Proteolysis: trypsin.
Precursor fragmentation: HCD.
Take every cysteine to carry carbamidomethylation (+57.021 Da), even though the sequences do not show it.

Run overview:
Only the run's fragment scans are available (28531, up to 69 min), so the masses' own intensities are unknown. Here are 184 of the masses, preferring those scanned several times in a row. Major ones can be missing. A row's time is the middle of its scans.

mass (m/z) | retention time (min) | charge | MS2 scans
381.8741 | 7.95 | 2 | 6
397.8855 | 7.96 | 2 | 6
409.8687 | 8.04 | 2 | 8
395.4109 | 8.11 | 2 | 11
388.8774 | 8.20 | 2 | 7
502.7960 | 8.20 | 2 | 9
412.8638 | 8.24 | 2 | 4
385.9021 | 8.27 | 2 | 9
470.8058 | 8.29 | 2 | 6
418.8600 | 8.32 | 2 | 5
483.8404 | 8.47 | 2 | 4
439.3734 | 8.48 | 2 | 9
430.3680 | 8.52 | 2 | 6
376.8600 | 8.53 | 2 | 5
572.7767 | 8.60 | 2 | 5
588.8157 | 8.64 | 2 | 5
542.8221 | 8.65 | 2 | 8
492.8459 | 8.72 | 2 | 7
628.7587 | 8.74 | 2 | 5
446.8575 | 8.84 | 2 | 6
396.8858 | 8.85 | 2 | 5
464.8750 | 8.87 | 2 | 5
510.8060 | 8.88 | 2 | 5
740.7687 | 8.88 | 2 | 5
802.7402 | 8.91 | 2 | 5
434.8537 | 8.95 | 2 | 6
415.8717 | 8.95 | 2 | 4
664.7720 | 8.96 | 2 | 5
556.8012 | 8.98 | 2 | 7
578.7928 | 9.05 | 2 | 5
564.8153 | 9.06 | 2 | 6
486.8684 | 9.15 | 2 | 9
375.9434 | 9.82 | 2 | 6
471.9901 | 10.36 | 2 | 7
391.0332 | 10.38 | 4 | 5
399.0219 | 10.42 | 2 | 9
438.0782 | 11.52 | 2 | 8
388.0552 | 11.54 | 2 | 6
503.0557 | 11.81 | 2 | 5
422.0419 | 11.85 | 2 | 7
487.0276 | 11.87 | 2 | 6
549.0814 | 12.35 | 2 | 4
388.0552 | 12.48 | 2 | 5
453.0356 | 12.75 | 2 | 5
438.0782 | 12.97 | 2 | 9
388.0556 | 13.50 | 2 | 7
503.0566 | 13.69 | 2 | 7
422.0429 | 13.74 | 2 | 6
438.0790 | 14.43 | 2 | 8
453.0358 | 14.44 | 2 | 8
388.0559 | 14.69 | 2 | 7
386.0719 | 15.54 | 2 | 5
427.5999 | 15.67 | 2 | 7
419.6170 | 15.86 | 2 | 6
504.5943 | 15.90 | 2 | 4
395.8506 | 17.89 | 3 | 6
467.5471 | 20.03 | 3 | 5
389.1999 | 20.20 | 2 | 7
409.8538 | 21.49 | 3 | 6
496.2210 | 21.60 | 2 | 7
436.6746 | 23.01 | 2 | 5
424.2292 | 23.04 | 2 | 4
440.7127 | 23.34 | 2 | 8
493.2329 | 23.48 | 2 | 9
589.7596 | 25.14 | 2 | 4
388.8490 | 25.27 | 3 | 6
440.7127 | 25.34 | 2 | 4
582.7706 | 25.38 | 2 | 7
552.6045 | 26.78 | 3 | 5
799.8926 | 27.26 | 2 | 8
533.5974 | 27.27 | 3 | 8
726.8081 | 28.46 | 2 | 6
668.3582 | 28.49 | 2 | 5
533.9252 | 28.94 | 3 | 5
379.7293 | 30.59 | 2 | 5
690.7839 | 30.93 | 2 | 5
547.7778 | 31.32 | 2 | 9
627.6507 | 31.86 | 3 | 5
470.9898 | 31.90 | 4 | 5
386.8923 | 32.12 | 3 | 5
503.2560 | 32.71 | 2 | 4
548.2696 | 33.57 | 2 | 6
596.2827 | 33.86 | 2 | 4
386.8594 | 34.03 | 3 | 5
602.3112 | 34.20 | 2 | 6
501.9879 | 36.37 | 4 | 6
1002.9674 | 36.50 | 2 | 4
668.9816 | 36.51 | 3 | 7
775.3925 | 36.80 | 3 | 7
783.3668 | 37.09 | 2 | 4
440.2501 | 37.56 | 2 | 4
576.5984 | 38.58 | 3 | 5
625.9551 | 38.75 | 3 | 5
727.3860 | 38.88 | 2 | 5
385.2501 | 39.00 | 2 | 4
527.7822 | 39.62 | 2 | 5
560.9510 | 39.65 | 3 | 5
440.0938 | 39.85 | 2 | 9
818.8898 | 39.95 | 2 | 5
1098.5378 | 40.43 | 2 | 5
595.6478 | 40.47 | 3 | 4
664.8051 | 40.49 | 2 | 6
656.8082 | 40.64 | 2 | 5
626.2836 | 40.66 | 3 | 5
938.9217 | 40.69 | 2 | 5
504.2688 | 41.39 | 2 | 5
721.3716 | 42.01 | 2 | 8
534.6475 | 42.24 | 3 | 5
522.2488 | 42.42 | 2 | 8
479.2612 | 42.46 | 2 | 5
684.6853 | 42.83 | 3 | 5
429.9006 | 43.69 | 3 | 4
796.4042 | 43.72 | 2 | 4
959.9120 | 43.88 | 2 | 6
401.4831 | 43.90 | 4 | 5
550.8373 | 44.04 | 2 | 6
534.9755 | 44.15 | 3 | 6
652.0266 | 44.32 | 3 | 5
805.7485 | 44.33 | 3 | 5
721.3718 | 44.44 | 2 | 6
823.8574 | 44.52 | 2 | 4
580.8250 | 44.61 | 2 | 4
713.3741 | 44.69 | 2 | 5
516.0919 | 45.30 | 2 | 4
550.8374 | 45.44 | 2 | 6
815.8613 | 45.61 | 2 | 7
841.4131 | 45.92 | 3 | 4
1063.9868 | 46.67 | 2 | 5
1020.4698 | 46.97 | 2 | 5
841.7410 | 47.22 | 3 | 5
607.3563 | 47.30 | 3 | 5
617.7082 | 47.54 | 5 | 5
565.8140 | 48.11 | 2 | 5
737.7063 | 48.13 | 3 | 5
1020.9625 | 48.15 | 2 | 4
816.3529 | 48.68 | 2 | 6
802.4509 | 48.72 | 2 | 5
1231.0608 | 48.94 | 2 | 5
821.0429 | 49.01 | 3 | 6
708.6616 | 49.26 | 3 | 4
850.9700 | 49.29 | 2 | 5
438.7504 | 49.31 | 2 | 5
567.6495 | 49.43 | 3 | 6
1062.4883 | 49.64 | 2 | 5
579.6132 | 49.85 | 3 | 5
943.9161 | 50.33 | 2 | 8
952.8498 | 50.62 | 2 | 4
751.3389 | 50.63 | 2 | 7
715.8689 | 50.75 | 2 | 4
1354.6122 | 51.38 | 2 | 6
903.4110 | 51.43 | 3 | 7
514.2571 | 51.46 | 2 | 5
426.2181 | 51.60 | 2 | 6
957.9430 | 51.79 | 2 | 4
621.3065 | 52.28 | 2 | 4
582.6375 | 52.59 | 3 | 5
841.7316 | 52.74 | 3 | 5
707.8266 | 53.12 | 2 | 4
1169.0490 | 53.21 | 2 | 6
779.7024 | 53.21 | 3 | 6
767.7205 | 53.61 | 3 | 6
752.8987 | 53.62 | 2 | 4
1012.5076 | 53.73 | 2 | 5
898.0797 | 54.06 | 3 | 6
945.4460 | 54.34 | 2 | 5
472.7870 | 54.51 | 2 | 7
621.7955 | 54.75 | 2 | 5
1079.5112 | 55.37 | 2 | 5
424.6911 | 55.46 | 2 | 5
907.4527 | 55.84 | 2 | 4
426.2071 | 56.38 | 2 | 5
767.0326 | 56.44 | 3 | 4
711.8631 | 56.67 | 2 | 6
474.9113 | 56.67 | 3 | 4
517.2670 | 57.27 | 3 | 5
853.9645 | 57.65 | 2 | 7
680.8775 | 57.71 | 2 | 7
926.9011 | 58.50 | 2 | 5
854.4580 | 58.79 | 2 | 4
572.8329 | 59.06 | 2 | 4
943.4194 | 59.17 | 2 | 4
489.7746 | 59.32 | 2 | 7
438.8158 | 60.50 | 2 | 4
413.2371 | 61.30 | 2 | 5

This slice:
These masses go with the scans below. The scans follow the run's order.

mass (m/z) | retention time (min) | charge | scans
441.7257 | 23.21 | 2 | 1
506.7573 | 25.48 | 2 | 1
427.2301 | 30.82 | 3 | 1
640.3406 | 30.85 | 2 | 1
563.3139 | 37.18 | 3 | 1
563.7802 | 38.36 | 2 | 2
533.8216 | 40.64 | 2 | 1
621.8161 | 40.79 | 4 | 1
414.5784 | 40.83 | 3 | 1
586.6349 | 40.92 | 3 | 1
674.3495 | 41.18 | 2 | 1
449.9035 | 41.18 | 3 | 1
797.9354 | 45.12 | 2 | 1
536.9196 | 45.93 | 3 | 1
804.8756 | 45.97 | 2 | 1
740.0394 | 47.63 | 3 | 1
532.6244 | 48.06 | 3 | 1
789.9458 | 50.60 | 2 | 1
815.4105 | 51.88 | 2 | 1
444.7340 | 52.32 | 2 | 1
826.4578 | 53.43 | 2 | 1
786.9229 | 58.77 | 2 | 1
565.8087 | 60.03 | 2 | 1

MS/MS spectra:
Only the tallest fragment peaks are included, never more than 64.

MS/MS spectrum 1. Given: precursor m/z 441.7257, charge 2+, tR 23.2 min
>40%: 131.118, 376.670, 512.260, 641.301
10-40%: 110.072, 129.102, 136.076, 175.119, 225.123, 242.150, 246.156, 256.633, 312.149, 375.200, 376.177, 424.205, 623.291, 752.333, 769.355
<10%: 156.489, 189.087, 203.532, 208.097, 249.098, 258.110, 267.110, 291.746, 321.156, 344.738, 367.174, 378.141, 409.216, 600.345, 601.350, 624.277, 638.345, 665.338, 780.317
Peptide call: LQEHEAR
Confidence: 99%
Fragment assignments: 110.072 [Imm-H] | 175.119 [y1] | 225.123 [b2-NH3] | 242.150 [b2] | 246.156 [y2] | 249.098 [internal EH-H2O] | 256.633 [y4^2] | 258.110 [internal QE] | 267.110 [internal EH] | 312.149 [y5-H2O^2] | 321.156 [y5^2] | 375.200 [y3] | 376.177 [y6-H2O^2] | 376.670 [y6-NH3^2] | 512.260 [y4] | 623.291 [y5-H2O] | 624.277 [y5-NH3] | 641.301 [y5] | 752.333 [y6-NH3] | 769.355 [y6]

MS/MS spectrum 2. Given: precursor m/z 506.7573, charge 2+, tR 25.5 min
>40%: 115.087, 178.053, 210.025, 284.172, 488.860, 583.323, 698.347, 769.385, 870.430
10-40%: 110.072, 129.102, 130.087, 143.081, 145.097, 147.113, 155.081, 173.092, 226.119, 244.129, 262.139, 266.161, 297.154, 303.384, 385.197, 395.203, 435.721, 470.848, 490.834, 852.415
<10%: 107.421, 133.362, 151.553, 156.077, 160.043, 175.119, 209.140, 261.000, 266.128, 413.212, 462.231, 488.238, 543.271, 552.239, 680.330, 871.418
Peptide call: AATADGLEHK
Confidence: 99%
Fragment assignments: 110.072 [Imm-H] | 115.087 [a2] | 129.102 [y1-H2O] | 130.087 [y1-NH3] | 143.081 [b2] | 145.097 [internal AT-CO] | 147.113 [y1] | 155.081 [internal AT-H2O] | 173.092 [internal AT] | 226.119 [b3-H2O] | 244.129 [b3] | 266.161 [y2-H2O] | 284.172 [y2] | 297.154 [b4-H2O] | 385.197 [y7^2] | 395.203 [y3-H2O] | 413.212 [y3] | 435.721 [y8^2] | 462.231 [y9-H2O^2] | 583.323 [y5] | 680.330 [y6-H2O] | 698.347 [y6] | 769.385 [y7] | 852.415 [y8-H2O] | 870.430 [y8]

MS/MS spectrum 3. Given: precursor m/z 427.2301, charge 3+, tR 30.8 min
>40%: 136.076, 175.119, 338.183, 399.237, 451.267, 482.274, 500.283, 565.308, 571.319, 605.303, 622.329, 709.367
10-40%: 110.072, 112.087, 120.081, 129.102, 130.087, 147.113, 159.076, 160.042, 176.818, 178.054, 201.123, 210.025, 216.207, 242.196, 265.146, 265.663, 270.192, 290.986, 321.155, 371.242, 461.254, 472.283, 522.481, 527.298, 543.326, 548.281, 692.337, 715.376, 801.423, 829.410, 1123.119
Peptide call: RIETASGNLYR
Confidence: 99%
Fragment assignments: 112.087 [Imm-R-NH3] | 136.076 [Imm-Y] | 159.076 [internal AS] | 175.119 [y1] | 242.196 [a2] | 270.192 [b2] | 321.155 [y2-NH3] | 338.183 [y2] | 371.242 [a3] | 399.237 [b3] | 451.267 [y3] | 482.274 [b4-H2O] | 500.283 [b4] | 543.326 [a5] | 548.281 [y4-NH3] | 565.308 [y4] | 571.319 [b5] | 605.303 [y5-NH3] | 622.329 [y5] | 692.337 [y6-NH3] | 709.367 [y6] | 715.376 [b7] | 801.423 [a8] | 829.410 [b8]

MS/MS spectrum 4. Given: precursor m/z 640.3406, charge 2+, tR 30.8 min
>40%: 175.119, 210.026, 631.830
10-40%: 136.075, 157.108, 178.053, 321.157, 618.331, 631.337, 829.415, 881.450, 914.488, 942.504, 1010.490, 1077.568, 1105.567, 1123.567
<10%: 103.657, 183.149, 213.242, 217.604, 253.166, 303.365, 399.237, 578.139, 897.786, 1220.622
The same neutral mass as scan 3, in a different charge state and at about the same time. Recurring here: scan 3's b3, b8 and y1.
Peptide call: RIETASGNLYR
Confidence: 99%
Fragment assignments: 136.075 [Imm-Y] | 157.108 [y1-H2O] | 175.119 [y1] | 253.166 [b2-NH3] | 321.157 [y2-NH3] | 399.237 [b3] | 631.337 [prec-H2O^2] | 631.830 [prec-NH3^2] | 829.415 [b8] | 881.450 [y8] | 942.504 [b9] | 1010.490 [y9] | 1077.568 [a10] | 1105.567 [b10] | 1123.567 [y10]

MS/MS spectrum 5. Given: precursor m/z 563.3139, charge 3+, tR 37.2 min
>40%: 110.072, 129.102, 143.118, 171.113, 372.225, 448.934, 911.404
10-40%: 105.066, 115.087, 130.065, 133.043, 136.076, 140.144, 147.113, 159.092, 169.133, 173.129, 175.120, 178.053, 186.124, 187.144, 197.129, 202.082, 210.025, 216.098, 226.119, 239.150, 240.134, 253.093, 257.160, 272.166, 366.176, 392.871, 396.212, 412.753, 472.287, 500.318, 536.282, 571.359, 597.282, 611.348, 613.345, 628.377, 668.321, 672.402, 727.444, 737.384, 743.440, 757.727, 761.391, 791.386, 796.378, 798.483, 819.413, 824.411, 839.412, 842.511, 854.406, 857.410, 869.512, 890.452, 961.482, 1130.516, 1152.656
Peptide call: VAIHDPWAAVQKPQK
Confidence: 99%
Fragment assignments: 110.072 [Imm-H] | 129.102 [y1-H2O] | 143.118 [a2] | 147.113 [y1] | 159.092 [Imm-W] | 171.113 [b2] | 257.160 [y2-H2O] | 366.176 [internal IHD] | 372.225 [y3] | 500.318 [y4] | 536.282 [b5] | 611.348 [y5-NH3] | 628.377 [y5] | 727.444 [y6] | 798.483 [y7] | 819.413 [b7] | 869.512 [y8] | 890.452 [b8] | 961.482 [b9] | 1152.656 [y10]

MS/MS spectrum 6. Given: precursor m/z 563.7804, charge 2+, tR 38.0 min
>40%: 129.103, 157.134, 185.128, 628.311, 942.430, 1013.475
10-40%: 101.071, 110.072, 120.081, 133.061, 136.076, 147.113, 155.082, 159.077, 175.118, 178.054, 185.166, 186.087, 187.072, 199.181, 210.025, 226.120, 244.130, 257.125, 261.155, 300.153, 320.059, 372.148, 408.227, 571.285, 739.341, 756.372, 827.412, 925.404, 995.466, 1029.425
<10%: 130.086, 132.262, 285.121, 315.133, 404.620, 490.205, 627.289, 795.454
Peptide call: LADAQGYFNK
Confidence: 99%
Fragment assignments: 101.071 [Imm-Q] | 120.081 [Imm-F] | 129.103 [y1-H2O] | 130.086 [y1-NH3] | 136.076 [Imm-Y] | 147.113 [y1] | 157.134 [a2] | 159.077 [internal AD-CO] | 185.128 [b2] | 186.087 [internal QG] | 187.072 [internal AD] | 244.130 [y2-NH3] | 257.125 [internal AQG] | 261.155 [y2] | 300.153 [b3] | 315.133 [internal DAQ] | 408.227 [y3] | 571.285 [y4] | 628.311 [y5] | 739.341 [y6-NH3] | 756.372 [y6] | 827.412 [y7] | 925.404 [y8-NH3] | 942.430 [y8] | 995.466 [y9-H2O] | 1013.475 [y9]

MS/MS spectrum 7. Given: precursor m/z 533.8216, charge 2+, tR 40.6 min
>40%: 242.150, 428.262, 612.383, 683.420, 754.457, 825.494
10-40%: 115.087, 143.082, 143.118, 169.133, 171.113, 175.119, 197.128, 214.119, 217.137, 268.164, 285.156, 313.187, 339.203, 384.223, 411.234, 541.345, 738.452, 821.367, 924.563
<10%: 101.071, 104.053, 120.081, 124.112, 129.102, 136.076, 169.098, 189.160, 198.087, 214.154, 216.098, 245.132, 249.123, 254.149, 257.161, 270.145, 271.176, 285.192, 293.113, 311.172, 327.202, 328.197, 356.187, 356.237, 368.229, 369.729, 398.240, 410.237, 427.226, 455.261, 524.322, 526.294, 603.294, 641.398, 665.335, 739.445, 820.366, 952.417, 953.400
Peptide call: AAVAAAALPGVR
Confidence: 99%
Fragment assignments: 115.087 [a2] | 143.082 [b2] | 143.118 [internal AV-CO] | 171.113 [internal AV] | 175.119 [y1] | 214.119 [internal AAA] | 214.154 [a3] | 242.150 [b3] | 254.149 [internal PGV] | 257.161 [y2-NH3] | 268.164 [internal LPG] | 285.156 [internal AAAA] | 285.192 [a4] | 313.187 [b4] | 327.202 [internal AAAL] | 339.203 [internal ALPG] | 384.223 [b5] | 411.234 [y4-NH3] | 428.262 [y4] | 455.261 [b6] | 524.322 [y5-NH3] | 526.294 [b7] | 541.345 [y5] | 612.383 [y6] | 683.420 [y7] | 754.457 [y8] | 825.494 [y9] | 924.563 [y10]

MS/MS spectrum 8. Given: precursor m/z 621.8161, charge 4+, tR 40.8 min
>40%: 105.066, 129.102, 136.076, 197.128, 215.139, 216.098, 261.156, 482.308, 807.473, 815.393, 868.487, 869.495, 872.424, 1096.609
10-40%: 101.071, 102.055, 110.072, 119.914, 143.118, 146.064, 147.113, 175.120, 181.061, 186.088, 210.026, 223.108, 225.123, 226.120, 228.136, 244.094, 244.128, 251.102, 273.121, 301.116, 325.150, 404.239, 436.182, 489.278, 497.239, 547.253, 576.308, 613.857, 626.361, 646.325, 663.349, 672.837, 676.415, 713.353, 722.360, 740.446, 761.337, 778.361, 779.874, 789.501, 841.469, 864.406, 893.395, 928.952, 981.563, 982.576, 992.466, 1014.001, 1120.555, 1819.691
Peptide call: ELSQGLINADVSHKVDDSSGSIGR
Confidence: 99%
Fragment assignments: 101.071 [Imm-Q] | 102.055 [a1] | 110.072 [Imm-H] | 175.120 [y1] | 215.139 [a2] | 225.123 [b2-H2O] | 273.121 [internal SQG] | 489.278 [y5] | 497.239 [b5-H2O] | 576.308 [y6] | 646.325 [y7-NH3] | 663.349 [y7] | 672.837 [y13^2] | 713.353 [y14-H2O^2] | 722.360 [y14^2] | 761.337 [y8-NH3] | 778.361 [y8] | 779.874 [y15^2] | 815.393 [y16^2] | 872.424 [y17^2] | 893.395 [y9] | 928.952 [y18^2] | 992.466 [y10] | 1014.001 [y20^2] | 1120.555 [y11]

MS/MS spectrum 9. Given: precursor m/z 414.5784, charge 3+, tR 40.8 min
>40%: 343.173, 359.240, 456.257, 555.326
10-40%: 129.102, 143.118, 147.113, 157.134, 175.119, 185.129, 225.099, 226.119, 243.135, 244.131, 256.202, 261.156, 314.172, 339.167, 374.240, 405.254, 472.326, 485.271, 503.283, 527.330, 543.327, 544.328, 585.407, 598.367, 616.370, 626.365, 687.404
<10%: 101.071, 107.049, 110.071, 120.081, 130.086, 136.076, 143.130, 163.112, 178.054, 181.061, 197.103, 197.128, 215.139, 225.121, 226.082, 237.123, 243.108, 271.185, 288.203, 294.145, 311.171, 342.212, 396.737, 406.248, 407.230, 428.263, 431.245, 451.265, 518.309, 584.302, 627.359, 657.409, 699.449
Peptide call: RADLVALEINK
Confidence: 99%
Fragment assignments: 129.102 [y1-H2O] | 130.086 [y1-NH3] | 147.113 [y1] | 157.134 [internal AL-CO] | 185.129 [internal AL] | 215.139 [internal LE-CO] | 243.135 [internal LE] | 244.131 [y2-NH3] | 261.156 [y2] | 314.172 [internal ALE] | 343.173 [b3] | 374.240 [y3] | 428.263 [a4] | 456.257 [b4] | 485.271 [y4-H2O] | 503.283 [y4] | 527.330 [a5] | 555.326 [b5] | 598.367 [a6] | 616.370 [y5] | 626.365 [b6] | 687.404 [y6]
Probably co-isolated: QNLIALR, charge 2, m/z 414.26; its peaks: 175.119 [y1] | 243.108 [b2] | 288.203 [y2] | 359.240 [y3] | 472.326 [y4] | 585.407 [y5] | 699.449 [y6]

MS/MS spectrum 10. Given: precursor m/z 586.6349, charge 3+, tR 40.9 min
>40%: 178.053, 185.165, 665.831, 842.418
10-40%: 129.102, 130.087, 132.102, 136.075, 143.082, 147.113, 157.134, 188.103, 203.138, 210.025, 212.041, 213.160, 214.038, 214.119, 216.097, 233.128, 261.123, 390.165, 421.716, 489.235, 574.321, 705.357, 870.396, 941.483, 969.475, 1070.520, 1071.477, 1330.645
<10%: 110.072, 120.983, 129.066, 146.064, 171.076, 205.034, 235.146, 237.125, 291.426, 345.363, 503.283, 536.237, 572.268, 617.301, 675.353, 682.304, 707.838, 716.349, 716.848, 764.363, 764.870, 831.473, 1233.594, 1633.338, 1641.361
Peptide call: IVNTPYEVHMAENIK
Confidence: 99%
Fragment assignments: 110.072 [Imm-H] | 129.102 [y1-H2O] | 130.087 [y1-NH3] | 136.075 [Imm-Y] | 147.113 [y1] | 185.165 [a2] | 188.103 [internal NT-CO] | 213.160 [b2] | 214.119 [internal VN] | 216.097 [internal NT] | 233.128 [internal PY-CO] | 261.123 [internal PY] | 390.165 [internal PYE] | 421.716 [y7^2] | 489.235 [internal PYEV] | 503.283 [y4] | 574.321 [y5] | 617.301 [y10^2] | 665.831 [y11^2] | 705.357 [y6] | 707.838 [y12-NH3^2] | 716.349 [y12^2] | 716.848 [y12^2 isotope] | 764.363 [y13-H2O^2] | 764.870 [y13-NH3^2] | 842.418 [y7] | 941.483 [y8] | 1070.520 [y9] | 1233.594 [y10] | 1330.645 [y11]

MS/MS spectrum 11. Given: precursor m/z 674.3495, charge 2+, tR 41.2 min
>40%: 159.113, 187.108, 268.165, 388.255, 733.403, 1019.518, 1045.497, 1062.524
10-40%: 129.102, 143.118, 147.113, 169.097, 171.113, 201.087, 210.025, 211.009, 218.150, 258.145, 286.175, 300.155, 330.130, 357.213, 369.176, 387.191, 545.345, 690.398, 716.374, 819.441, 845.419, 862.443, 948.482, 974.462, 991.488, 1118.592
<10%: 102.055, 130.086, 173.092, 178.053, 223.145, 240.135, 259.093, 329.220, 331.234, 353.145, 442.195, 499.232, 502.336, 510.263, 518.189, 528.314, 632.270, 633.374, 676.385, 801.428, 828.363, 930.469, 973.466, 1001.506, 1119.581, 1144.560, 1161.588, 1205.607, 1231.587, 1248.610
Peptide call: VSVAEEGMR(+0.98)GLAK
Confidence: 90%
Fragment assignments: 102.055 [Imm-E] | 129.102 [y1-H2O] | 130.086 [y1-NH3] | 143.118 [internal VA-CO] | 147.113 [y1] | 159.113 [a2] | 169.097 [b2-H2O] | 171.113 [internal VA] | 173.092 [internal AE-CO] | 187.108 [b2] | 201.087 [internal AE] | 218.150 [y2] | 240.135 [internal SVA-H2O] | 258.145 [internal SVA] | 259.093 [internal EE] | 268.165 [b3-H2O] | 286.175 [b3] | 300.155 [internal VAE] | 329.220 [a4] | 330.130 [internal AEE] | 331.234 [y3] | 357.213 [b4] | 388.255 [y4] | 528.314 [y5-NH3] | 545.345 [y5] | 676.385 [y6] | 716.374 [y7-NH3] | 733.403 [y7] | 845.419 [y8-NH3] | 862.443 [y8] | 974.462 [y9-NH3] | 991.488 [y9] | 1045.497 [y10-NH3] | 1062.524 [y10] | 1144.560 [y11-NH3] | 1161.588 [y11]

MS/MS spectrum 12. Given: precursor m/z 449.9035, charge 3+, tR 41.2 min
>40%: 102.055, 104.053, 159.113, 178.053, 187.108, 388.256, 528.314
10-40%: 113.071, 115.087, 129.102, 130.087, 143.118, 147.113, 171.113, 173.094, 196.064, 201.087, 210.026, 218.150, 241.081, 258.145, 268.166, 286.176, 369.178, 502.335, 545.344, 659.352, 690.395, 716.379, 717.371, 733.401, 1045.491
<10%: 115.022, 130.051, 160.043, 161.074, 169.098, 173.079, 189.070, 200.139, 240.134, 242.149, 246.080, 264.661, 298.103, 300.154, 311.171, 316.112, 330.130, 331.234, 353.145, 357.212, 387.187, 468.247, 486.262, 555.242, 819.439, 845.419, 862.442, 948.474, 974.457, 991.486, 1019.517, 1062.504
Same neutral mass as scan 11, in a different charge state and at about the same time. Recurring here: scan 11's y1, y2, y3, y4, y5, y7, y8 and y9.
Peptide call: VSVAEEGMR(+0.98)GLAK
Confidence: 90%
Fragment assignments: 102.055 [Imm-E] | 104.053 [Imm-M] | 129.102 [y1-H2O] | 130.087 [y1-NH3] | 143.118 [internal VA-CO] | 147.113 [y1] | 159.113 [a2] | 161.074 [internal GM-CO] | 169.098 [b2-H2O] | 171.113 [internal VA] | 187.108 [b2] | 189.070 [internal GM] | 200.139 [y2-H2O] | 201.087 [internal AE] | 218.150 [y2] | 240.134 [internal SVA-H2O] | 242.149 [internal GLA] | 258.145 [internal SVA] | 264.661 [y5-NH3^2] | 268.166 [b3-H2O] | 286.176 [b3] | 298.103 [internal EEG-H2O] | 300.154 [internal VAE] | 316.112 [internal EEG] | 330.130 [internal AEE] | 331.234 [y3] | 357.212 [b4] | 387.187 [internal SVAE] | 388.256 [y4] | 468.247 [b5-H2O] | 486.262 [b5] | 528.314 [y5-NH3] | 545.344 [y5] | 659.352 [y6-NH3] | 716.379 [y7-NH3] | 733.401 [y7] | 845.419 [y8-NH3] | 862.442 [y8] | 974.457 [y9-NH3] | 991.486 [y9] | 1045.491 [y10-NH3]

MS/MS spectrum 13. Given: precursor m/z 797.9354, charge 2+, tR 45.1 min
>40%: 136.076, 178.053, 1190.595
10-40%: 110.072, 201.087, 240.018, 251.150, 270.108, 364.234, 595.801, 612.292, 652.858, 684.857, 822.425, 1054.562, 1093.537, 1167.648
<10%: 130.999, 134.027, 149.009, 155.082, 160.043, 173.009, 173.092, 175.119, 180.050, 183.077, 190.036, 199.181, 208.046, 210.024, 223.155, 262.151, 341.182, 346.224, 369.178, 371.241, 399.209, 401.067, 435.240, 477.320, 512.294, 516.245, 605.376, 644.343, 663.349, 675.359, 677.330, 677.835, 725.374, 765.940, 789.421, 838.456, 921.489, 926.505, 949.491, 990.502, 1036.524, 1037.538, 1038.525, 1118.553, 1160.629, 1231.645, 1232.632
Peptide call: LIHLQNNVLDIM(+15.99)R
Confidence: 90%
Fragment assignments: 110.072 [Imm-H] | 175.119 [y1] | 199.181 [a2] | 346.224 [b3-H2O] | 364.234 [b3] | 371.241 [y3-CH4SO] | 435.240 [y3] | 477.320 [b4] | 605.376 [b5] | 652.858 [y11-CH4SO^2] | 663.349 [y5] | 684.857 [y11^2] | 765.940 [prec-CH4SO^2] | 789.421 [prec-NH3^2] | 926.505 [y8-CH4SO] | 990.502 [y8] | 1054.562 [y9-CH4SO] | 1118.553 [y9] | 1160.629 [b10] | 1167.648 [y10-CH4SO] | 1231.645 [y10]

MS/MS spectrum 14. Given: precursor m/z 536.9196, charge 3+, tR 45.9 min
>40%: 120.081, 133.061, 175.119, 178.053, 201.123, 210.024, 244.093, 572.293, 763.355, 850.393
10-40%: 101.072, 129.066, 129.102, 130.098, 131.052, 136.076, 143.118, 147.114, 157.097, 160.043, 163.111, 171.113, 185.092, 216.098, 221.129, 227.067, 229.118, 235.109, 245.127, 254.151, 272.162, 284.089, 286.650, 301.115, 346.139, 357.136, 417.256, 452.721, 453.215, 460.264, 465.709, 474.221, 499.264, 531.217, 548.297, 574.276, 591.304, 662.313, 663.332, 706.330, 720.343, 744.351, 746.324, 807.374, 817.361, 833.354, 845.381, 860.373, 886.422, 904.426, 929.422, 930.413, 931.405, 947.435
Peptide call: DQGITFPSGDMQR(+0.98)R
Confidence: 90%
Other candidates: DQGITFPSGDMQRR(+0.98), probability 5%
These differ only in where the modification sits.
Fragment assignments (best match): 101.072 [Imm-Q] | 120.081 [Imm-F] | 175.119 [y1] | 216.098 [a2] | 227.067 [b2-NH3] | 244.093 [b2] | 254.151 [internal GIT-H2O] | 272.162 [internal GIT] | 284.089 [b3-NH3] | 301.115 [b3] | 460.264 [y3] | 465.709 [y8-NH3^2] | 474.221 [y8^2] | 574.276 [y4-NH3] | 591.304 [y4] | 662.313 [b6] | 706.330 [y5] | 746.324 [y6-NH3] | 763.355 [y6] | 833.354 [y7-NH3] | 929.422 [y8-H2O] | 930.413 [y8-NH3] | 947.435 [y8]

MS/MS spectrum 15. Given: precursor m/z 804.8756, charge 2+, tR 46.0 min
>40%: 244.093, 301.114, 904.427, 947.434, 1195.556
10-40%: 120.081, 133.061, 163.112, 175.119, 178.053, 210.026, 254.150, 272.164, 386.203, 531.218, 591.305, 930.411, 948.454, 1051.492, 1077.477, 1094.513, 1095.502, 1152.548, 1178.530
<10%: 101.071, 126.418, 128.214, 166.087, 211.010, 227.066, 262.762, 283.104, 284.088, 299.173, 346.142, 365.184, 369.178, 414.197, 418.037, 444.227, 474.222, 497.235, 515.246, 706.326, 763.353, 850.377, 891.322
The same neutral mass as scan 14, in a different charge state and at about the same time. Recurring here: that scan's b2, b3, y1, y4, y5, y6, y8 and y8^2.
Peptide call: DQGITFPSGDMQR(+0.98)R
Confidence: 95%
Fragment assignments: 101.071 [Imm-Q] | 120.081 [Imm-F] | 175.119 [y1] | 227.066 [b2-NH3] | 244.093 [b2] | 283.104 [b3-H2O] | 284.088 [b3-NH3] | 299.173 [internal QGI] | 301.114 [b3] | 386.203 [a4] | 414.197 [b4] | 474.222 [y8^2] | 497.235 [b5-H2O] | 515.246 [b5] | 591.305 [y4] | 706.326 [y5] | 763.353 [y6] | 850.377 [y7] | 930.411 [y8-NH3] | 947.434 [y8] | 1077.477 [y9-NH3] | 1094.513 [y9] | 1178.530 [y10-NH3] | 1195.556 [y10]

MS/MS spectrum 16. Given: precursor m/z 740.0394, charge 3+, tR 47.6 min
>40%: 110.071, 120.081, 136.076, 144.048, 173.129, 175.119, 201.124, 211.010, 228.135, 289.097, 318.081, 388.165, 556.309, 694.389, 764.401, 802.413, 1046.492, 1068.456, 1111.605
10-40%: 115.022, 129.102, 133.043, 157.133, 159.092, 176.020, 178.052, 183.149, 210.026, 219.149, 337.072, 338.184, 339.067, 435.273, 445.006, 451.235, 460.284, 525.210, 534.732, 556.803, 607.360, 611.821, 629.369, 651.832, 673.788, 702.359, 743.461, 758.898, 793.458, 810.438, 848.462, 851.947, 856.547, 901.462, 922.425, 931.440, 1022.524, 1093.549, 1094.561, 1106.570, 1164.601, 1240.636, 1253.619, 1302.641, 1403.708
Peptide call: INCQVSLYEPLHGSAVFQR
Confidence: 99%
Fragment assignments: 110.071 [Imm-H] | 120.081 [Imm-F] | 133.043 [Imm-C(cam)] | 136.076 [Imm-Y] | 175.119 [y1] | 228.135 [b2] | 388.165 [b3] | 451.235 [y8^2] | 556.309 [y10^2] | 611.821 [y11-H2O^2] | 702.359 [y12^2] | 758.898 [y13^2] | 764.401 [y7] | 802.413 [y14^2] | 851.947 [y15^2] | 901.462 [y8] | 1094.561 [y10-NH3] | 1111.605 [y10] | 1240.636 [y11] | 1403.708 [y12]
Probably co-isolated: ARFEELNADLFR, charge 2, m/z 740.88; its peaks: 435.273 [y3] | 848.462 [y7] | 1046.492 [b9] | 1253.619 [y10]

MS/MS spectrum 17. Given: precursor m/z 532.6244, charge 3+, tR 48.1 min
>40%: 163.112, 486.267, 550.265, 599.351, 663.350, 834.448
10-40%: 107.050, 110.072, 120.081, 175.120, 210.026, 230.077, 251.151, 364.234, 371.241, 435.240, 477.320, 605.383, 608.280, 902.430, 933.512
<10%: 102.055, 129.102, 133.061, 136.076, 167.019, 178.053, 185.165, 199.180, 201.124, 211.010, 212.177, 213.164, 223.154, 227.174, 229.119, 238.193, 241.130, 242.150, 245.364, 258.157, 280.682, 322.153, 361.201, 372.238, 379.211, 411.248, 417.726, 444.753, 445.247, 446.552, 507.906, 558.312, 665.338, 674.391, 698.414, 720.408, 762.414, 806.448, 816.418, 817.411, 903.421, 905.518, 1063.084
Against scan 13, this peptide measures about 1.00 Da heavier. Shared peaks include that scan's b3, b4, b5, y1, y3 and y5.
Peptide call: LIHLQN(+0.98)NVLDIM(+15.99)R
Confidence: 80%
Other candidates: LIHLQNN(+0.98)VLDIM(+15.99)R, probability 15%
These differ only in where the modification sits.
Fragment assignments (best match): 110.072 [Imm-H] | 175.120 [y1] | 199.180 [a2] | 201.124 [internal LD-CO] | 223.154 [internal IH-CO] | 227.174 [b2] | 229.119 [internal LD] | 230.077 [internal N(+0.98)N] | 242.150 [internal LQ] | 251.151 [internal IH] | 258.157 [y2-CH4SO] | 322.153 [y2] | 364.234 [b3] | 371.241 [y3-CH4SO] | 379.211 [internal HLQ] | 417.726 [b7^2] | 435.240 [y3] | 477.320 [b4] | 486.267 [y4-CH4SO] | 550.265 [y4] | 599.351 [y5-CH4SO] | 605.383 [b5] | 663.350 [y5] | 720.408 [b6] | 762.414 [y6] | 806.448 [a7] | 817.411 [b7-NH3] | 834.448 [b7] | 905.518 [a8] | 933.512 [b8]

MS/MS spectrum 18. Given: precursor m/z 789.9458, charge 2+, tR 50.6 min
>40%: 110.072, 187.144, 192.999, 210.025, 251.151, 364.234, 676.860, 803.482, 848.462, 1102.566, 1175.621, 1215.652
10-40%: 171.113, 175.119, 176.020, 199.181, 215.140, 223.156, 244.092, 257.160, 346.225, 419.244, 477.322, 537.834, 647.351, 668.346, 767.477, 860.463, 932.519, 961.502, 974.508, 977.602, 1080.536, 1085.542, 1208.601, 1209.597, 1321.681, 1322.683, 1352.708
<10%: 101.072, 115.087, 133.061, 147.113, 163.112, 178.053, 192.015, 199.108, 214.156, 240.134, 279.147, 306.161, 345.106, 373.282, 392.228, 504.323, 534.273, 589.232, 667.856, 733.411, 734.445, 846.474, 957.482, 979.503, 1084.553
Compared with scan 13, the neutral mass is about 15.98 Da lighter. Recurring here: scan 13's b3, b4 and y1. Shifted by that mass, divided by the ion's charge: that scan's y8 to 974.508, y9 to 1102.566, y10 to 1215.652, y11^2 to 676.860.
Peptide call: LIHLQNNVLDIMR
Confidence: 99%
Fragment assignments: 101.072 [Imm-Q] | 110.072 [Imm-H] | 175.119 [y1] | 199.181 [a2] | 223.156 [internal IH-CO] | 251.151 [internal IH] | 306.161 [y2] | 346.225 [b3-H2O] | 364.234 [b3] | 419.244 [y3] | 477.322 [b4] | 534.273 [y4] | 647.351 [y5] | 667.856 [y11-H2O^2] | 668.346 [y11-NH3^2] | 676.860 [y11^2] | 733.411 [y12^2] | 860.463 [y7] | 932.519 [b8] | 957.482 [y8-NH3] | 974.508 [y8] | 1084.553 [y9-H2O] | 1085.542 [y9-NH3] | 1102.566 [y9] | 1215.652 [y10] | 1352.708 [y11]

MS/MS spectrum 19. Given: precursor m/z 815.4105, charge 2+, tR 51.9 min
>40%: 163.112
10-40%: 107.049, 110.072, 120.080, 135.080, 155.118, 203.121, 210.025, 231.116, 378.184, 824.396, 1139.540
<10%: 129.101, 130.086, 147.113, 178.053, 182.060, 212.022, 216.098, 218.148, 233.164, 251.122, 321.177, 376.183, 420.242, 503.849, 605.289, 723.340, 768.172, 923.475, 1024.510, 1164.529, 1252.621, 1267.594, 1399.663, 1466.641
Peptide call: VMFLDTVTTSDVSSK
Confidence: 90%
Fragment assignments: 120.080 [Imm-F] | 129.101 [y1-H2O] | 130.086 [y1-NH3] | 147.113 [y1] | 203.121 [a2] | 231.116 [b2] | 321.177 [y3] | 376.183 [internal FLD] | 378.184 [b3] | 420.242 [y4] | 605.289 [y6-NH3] | 723.340 [y7] | 824.396 [y8] | 923.475 [y9] | 1024.510 [y10] | 1139.540 [y11] | 1252.621 [y12]

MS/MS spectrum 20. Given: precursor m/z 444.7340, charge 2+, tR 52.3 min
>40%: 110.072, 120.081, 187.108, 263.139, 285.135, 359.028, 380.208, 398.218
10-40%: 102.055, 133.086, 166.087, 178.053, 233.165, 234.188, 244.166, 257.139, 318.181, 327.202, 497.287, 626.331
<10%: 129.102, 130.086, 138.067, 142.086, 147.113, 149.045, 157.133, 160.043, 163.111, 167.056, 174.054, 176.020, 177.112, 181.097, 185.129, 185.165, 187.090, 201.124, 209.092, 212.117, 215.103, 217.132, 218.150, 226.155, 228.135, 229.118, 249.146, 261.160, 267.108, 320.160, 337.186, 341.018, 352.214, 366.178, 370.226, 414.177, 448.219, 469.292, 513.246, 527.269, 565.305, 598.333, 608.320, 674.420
Peptide call: HFIVEPF
Confidence: 90%
Fragment assignments: 102.055 [Imm-E] | 110.072 [Imm-H] | 120.081 [Imm-F] | 166.087 [y1] | 201.124 [internal VE-CO] | 229.118 [internal VE] | 233.165 [internal FI-CO] | 249.146 [b4^2] | 257.139 [a2] | 261.160 [internal FI] | 263.139 [y2] | 285.135 [b2] | 370.226 [a3] | 380.208 [b3-H2O] | 398.218 [b3] | 469.292 [a4] | 497.287 [b4] | 598.333 [a5] | 608.320 [b5-H2O] | 626.331 [b5]

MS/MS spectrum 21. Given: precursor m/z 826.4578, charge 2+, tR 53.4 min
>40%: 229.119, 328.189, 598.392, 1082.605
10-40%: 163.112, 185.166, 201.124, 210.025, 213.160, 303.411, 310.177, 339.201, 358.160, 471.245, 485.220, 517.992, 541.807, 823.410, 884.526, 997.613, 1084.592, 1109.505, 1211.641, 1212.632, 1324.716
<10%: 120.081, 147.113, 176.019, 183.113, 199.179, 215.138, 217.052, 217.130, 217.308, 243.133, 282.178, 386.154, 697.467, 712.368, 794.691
Peptide call: EVVLEPGACVPLQLK
Confidence: 99%
Fragment assignments: 147.113 [y1] | 185.166 [internal VL-CO] | 201.124 [a2] | 213.160 [internal VL] | 215.138 [internal LE-CO] | 229.119 [b2] | 243.133 [internal LE] | 310.177 [b3-H2O] | 328.189 [b3] | 339.201 [internal PLQ] | 485.220 [internal PGACV] | 541.807 [y10^2] | 598.392 [y5] | 697.467 [y6] | 1082.605 [y10] | 1211.641 [y11] | 1324.716 [y12]

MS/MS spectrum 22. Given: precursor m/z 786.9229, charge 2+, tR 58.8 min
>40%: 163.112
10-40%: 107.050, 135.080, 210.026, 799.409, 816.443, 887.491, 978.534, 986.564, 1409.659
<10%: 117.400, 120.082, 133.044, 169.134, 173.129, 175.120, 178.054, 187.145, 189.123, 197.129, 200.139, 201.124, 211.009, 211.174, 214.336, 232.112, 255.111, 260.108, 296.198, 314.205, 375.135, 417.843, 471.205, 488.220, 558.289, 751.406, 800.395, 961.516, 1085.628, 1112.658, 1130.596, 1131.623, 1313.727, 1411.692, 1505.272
Peptide call: CVDLVVAELSNVVR
Confidence: 99%
Fragment assignments: 133.044 [a1] | 175.120 [y1] | 232.112 [a2] | 260.108 [b2] | 375.135 [b3] | 488.220 [b4] | 816.443 [y7] | 887.491 [y8] | 986.564 [y9] | 1085.628 [y10] | 1313.727 [y12]

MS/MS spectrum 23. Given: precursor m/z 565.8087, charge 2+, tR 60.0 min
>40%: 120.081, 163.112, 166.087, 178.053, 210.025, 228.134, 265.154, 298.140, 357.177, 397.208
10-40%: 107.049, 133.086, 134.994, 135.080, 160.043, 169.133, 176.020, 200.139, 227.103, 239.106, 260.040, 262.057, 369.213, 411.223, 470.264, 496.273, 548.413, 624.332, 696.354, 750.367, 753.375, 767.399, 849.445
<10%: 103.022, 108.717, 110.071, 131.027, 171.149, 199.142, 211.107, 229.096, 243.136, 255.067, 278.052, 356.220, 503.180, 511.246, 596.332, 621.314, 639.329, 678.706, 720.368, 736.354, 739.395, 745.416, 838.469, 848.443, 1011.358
Peptide call: unassigned

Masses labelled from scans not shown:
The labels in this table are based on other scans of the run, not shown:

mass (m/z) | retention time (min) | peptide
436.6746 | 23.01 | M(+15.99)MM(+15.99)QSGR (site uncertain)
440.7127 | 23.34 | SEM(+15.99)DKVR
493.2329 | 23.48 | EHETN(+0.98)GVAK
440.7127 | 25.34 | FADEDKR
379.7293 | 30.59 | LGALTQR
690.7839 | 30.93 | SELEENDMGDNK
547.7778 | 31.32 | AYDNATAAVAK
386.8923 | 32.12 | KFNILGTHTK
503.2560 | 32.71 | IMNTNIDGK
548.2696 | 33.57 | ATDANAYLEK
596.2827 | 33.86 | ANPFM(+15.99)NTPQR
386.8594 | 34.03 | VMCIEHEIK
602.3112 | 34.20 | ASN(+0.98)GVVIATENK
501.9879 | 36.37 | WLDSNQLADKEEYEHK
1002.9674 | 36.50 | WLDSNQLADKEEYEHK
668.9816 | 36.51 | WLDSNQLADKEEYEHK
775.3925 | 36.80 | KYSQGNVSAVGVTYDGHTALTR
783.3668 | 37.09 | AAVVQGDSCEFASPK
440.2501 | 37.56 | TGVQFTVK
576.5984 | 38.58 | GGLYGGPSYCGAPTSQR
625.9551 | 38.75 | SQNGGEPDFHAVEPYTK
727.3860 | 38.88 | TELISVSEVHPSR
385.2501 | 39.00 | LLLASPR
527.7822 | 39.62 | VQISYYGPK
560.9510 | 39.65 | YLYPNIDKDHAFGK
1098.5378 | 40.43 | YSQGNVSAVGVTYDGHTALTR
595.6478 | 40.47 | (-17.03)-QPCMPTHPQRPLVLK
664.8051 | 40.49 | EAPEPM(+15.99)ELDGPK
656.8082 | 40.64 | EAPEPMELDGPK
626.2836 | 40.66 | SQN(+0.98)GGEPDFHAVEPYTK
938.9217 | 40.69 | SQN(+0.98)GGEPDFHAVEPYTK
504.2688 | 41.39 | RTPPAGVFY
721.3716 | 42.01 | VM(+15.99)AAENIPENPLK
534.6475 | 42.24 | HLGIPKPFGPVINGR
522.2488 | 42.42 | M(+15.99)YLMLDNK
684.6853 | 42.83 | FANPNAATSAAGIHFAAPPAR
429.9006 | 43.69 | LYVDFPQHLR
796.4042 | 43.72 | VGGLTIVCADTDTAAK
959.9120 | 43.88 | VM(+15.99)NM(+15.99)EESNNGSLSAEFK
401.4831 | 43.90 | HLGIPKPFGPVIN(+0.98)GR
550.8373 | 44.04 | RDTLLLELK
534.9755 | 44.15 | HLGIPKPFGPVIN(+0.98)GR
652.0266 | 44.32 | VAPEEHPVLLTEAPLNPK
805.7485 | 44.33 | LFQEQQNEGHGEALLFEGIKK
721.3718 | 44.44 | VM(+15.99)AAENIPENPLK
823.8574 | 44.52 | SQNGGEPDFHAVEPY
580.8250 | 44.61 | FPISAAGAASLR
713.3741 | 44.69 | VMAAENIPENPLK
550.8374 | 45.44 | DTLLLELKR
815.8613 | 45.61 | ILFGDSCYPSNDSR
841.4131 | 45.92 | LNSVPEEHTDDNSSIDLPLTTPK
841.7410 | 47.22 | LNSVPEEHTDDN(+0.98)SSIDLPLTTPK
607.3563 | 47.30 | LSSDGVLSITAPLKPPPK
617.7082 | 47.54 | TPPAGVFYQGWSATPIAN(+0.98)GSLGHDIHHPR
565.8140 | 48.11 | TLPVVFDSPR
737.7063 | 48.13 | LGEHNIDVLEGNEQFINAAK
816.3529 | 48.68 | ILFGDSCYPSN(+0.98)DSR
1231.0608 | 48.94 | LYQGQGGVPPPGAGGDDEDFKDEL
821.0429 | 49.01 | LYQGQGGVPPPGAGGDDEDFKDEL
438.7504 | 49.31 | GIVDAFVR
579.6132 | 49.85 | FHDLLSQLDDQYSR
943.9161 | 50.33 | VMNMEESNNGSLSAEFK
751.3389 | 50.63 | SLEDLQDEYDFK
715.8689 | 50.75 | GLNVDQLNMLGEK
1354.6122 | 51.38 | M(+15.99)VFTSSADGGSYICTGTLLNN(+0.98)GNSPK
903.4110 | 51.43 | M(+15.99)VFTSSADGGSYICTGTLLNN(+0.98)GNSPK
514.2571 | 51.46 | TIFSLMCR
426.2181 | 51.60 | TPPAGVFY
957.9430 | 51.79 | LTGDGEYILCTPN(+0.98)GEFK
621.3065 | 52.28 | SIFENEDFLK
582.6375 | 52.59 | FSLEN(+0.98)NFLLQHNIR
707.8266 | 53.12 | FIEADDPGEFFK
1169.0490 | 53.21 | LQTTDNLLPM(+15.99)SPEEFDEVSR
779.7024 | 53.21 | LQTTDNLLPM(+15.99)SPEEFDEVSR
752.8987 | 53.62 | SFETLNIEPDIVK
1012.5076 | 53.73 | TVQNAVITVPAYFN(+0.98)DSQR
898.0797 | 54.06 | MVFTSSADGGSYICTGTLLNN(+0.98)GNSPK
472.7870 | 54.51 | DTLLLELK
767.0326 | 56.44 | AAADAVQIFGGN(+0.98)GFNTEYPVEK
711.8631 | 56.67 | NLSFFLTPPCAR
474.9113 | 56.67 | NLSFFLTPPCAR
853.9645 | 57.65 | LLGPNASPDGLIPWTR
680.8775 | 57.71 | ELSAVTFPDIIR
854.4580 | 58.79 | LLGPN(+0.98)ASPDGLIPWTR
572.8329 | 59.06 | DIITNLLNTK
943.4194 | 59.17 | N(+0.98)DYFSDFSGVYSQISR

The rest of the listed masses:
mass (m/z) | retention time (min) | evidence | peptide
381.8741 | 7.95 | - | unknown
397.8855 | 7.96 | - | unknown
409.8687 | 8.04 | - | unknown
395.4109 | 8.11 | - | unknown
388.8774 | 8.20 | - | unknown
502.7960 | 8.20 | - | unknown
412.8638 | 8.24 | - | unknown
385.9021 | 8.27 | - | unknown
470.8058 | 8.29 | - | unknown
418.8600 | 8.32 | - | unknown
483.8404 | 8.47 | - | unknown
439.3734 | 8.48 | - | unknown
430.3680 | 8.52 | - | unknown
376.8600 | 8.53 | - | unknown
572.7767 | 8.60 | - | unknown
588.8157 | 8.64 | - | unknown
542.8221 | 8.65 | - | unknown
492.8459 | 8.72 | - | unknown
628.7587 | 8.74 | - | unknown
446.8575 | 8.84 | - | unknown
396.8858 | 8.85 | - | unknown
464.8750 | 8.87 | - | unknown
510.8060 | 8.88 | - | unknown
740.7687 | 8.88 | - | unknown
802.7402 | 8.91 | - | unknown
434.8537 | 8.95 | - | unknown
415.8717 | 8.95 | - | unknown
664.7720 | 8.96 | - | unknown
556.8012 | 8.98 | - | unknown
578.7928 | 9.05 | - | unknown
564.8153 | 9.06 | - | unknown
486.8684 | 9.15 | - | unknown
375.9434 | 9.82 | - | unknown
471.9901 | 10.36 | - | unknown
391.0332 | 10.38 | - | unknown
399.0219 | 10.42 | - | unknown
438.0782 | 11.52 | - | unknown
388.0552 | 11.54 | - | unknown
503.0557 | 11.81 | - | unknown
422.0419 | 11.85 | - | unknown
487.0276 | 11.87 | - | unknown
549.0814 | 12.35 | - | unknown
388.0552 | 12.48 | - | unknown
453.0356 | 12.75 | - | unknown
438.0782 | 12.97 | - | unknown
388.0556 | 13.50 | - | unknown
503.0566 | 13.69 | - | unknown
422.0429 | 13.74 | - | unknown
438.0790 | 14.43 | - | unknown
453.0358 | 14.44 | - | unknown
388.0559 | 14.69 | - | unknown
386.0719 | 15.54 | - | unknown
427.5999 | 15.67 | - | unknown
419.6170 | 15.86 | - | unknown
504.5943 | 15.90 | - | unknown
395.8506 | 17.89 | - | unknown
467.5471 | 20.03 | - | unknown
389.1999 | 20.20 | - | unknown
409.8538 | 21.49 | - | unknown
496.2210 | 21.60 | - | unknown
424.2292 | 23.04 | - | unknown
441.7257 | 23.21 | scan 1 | LQEHEAR
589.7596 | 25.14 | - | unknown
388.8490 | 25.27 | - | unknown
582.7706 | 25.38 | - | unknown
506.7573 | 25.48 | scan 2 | AATADGLEHK
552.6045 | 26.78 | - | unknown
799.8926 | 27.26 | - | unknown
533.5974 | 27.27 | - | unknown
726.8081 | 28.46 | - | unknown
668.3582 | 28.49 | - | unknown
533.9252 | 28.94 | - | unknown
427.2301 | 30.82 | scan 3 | RIETASGNLYR
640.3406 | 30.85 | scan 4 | RIETASGNLYR
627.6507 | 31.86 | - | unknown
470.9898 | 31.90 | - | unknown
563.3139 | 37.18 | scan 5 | VAIHDPWAAVQKPQK
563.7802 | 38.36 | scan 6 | LADAQGYFNK
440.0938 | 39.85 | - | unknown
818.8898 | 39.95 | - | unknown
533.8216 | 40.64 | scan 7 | AAVAAAALPGVR
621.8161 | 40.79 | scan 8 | ELSQGLINADVSHKVDDSSGSIGR
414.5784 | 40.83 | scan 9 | RADLVALEINK
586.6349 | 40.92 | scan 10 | IVNTPYEVHMAENIK
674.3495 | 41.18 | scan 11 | VSVAEEGMR(+0.98)GLAK
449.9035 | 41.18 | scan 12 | VSVAEEGMR(+0.98)GLAK
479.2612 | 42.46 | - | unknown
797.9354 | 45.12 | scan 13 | LIHLQNNVLDIM(+15.99)R
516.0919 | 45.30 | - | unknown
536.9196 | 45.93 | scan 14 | DQGITFPSGDMQR(+0.98)R (site uncertain)
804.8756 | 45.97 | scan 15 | DQGITFPSGDMQR(+0.98)R
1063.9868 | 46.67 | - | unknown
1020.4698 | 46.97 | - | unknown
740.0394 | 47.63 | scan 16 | INCQVSLYEPLHGSAVFQR
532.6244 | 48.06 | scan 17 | LIHLQN(+0.98)NVLDIM(+15.99)R (site uncertain)
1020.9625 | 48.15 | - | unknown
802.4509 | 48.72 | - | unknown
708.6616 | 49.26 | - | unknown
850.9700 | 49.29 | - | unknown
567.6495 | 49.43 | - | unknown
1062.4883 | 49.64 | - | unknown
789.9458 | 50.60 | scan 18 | LIHLQNNVLDIMR
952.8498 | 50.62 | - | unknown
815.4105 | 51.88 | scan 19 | VMFLDTVTTSDVSSK
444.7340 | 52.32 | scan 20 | HFIVEPF
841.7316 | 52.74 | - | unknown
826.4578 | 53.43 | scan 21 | EVVLEPGACVPLQLK
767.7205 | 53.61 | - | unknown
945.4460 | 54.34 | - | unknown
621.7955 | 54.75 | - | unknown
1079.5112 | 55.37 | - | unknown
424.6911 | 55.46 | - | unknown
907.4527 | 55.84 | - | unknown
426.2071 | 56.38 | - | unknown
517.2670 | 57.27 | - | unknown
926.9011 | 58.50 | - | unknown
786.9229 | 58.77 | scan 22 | CVDLVVAELSNVVR
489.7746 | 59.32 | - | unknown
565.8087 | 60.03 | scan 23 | unknown
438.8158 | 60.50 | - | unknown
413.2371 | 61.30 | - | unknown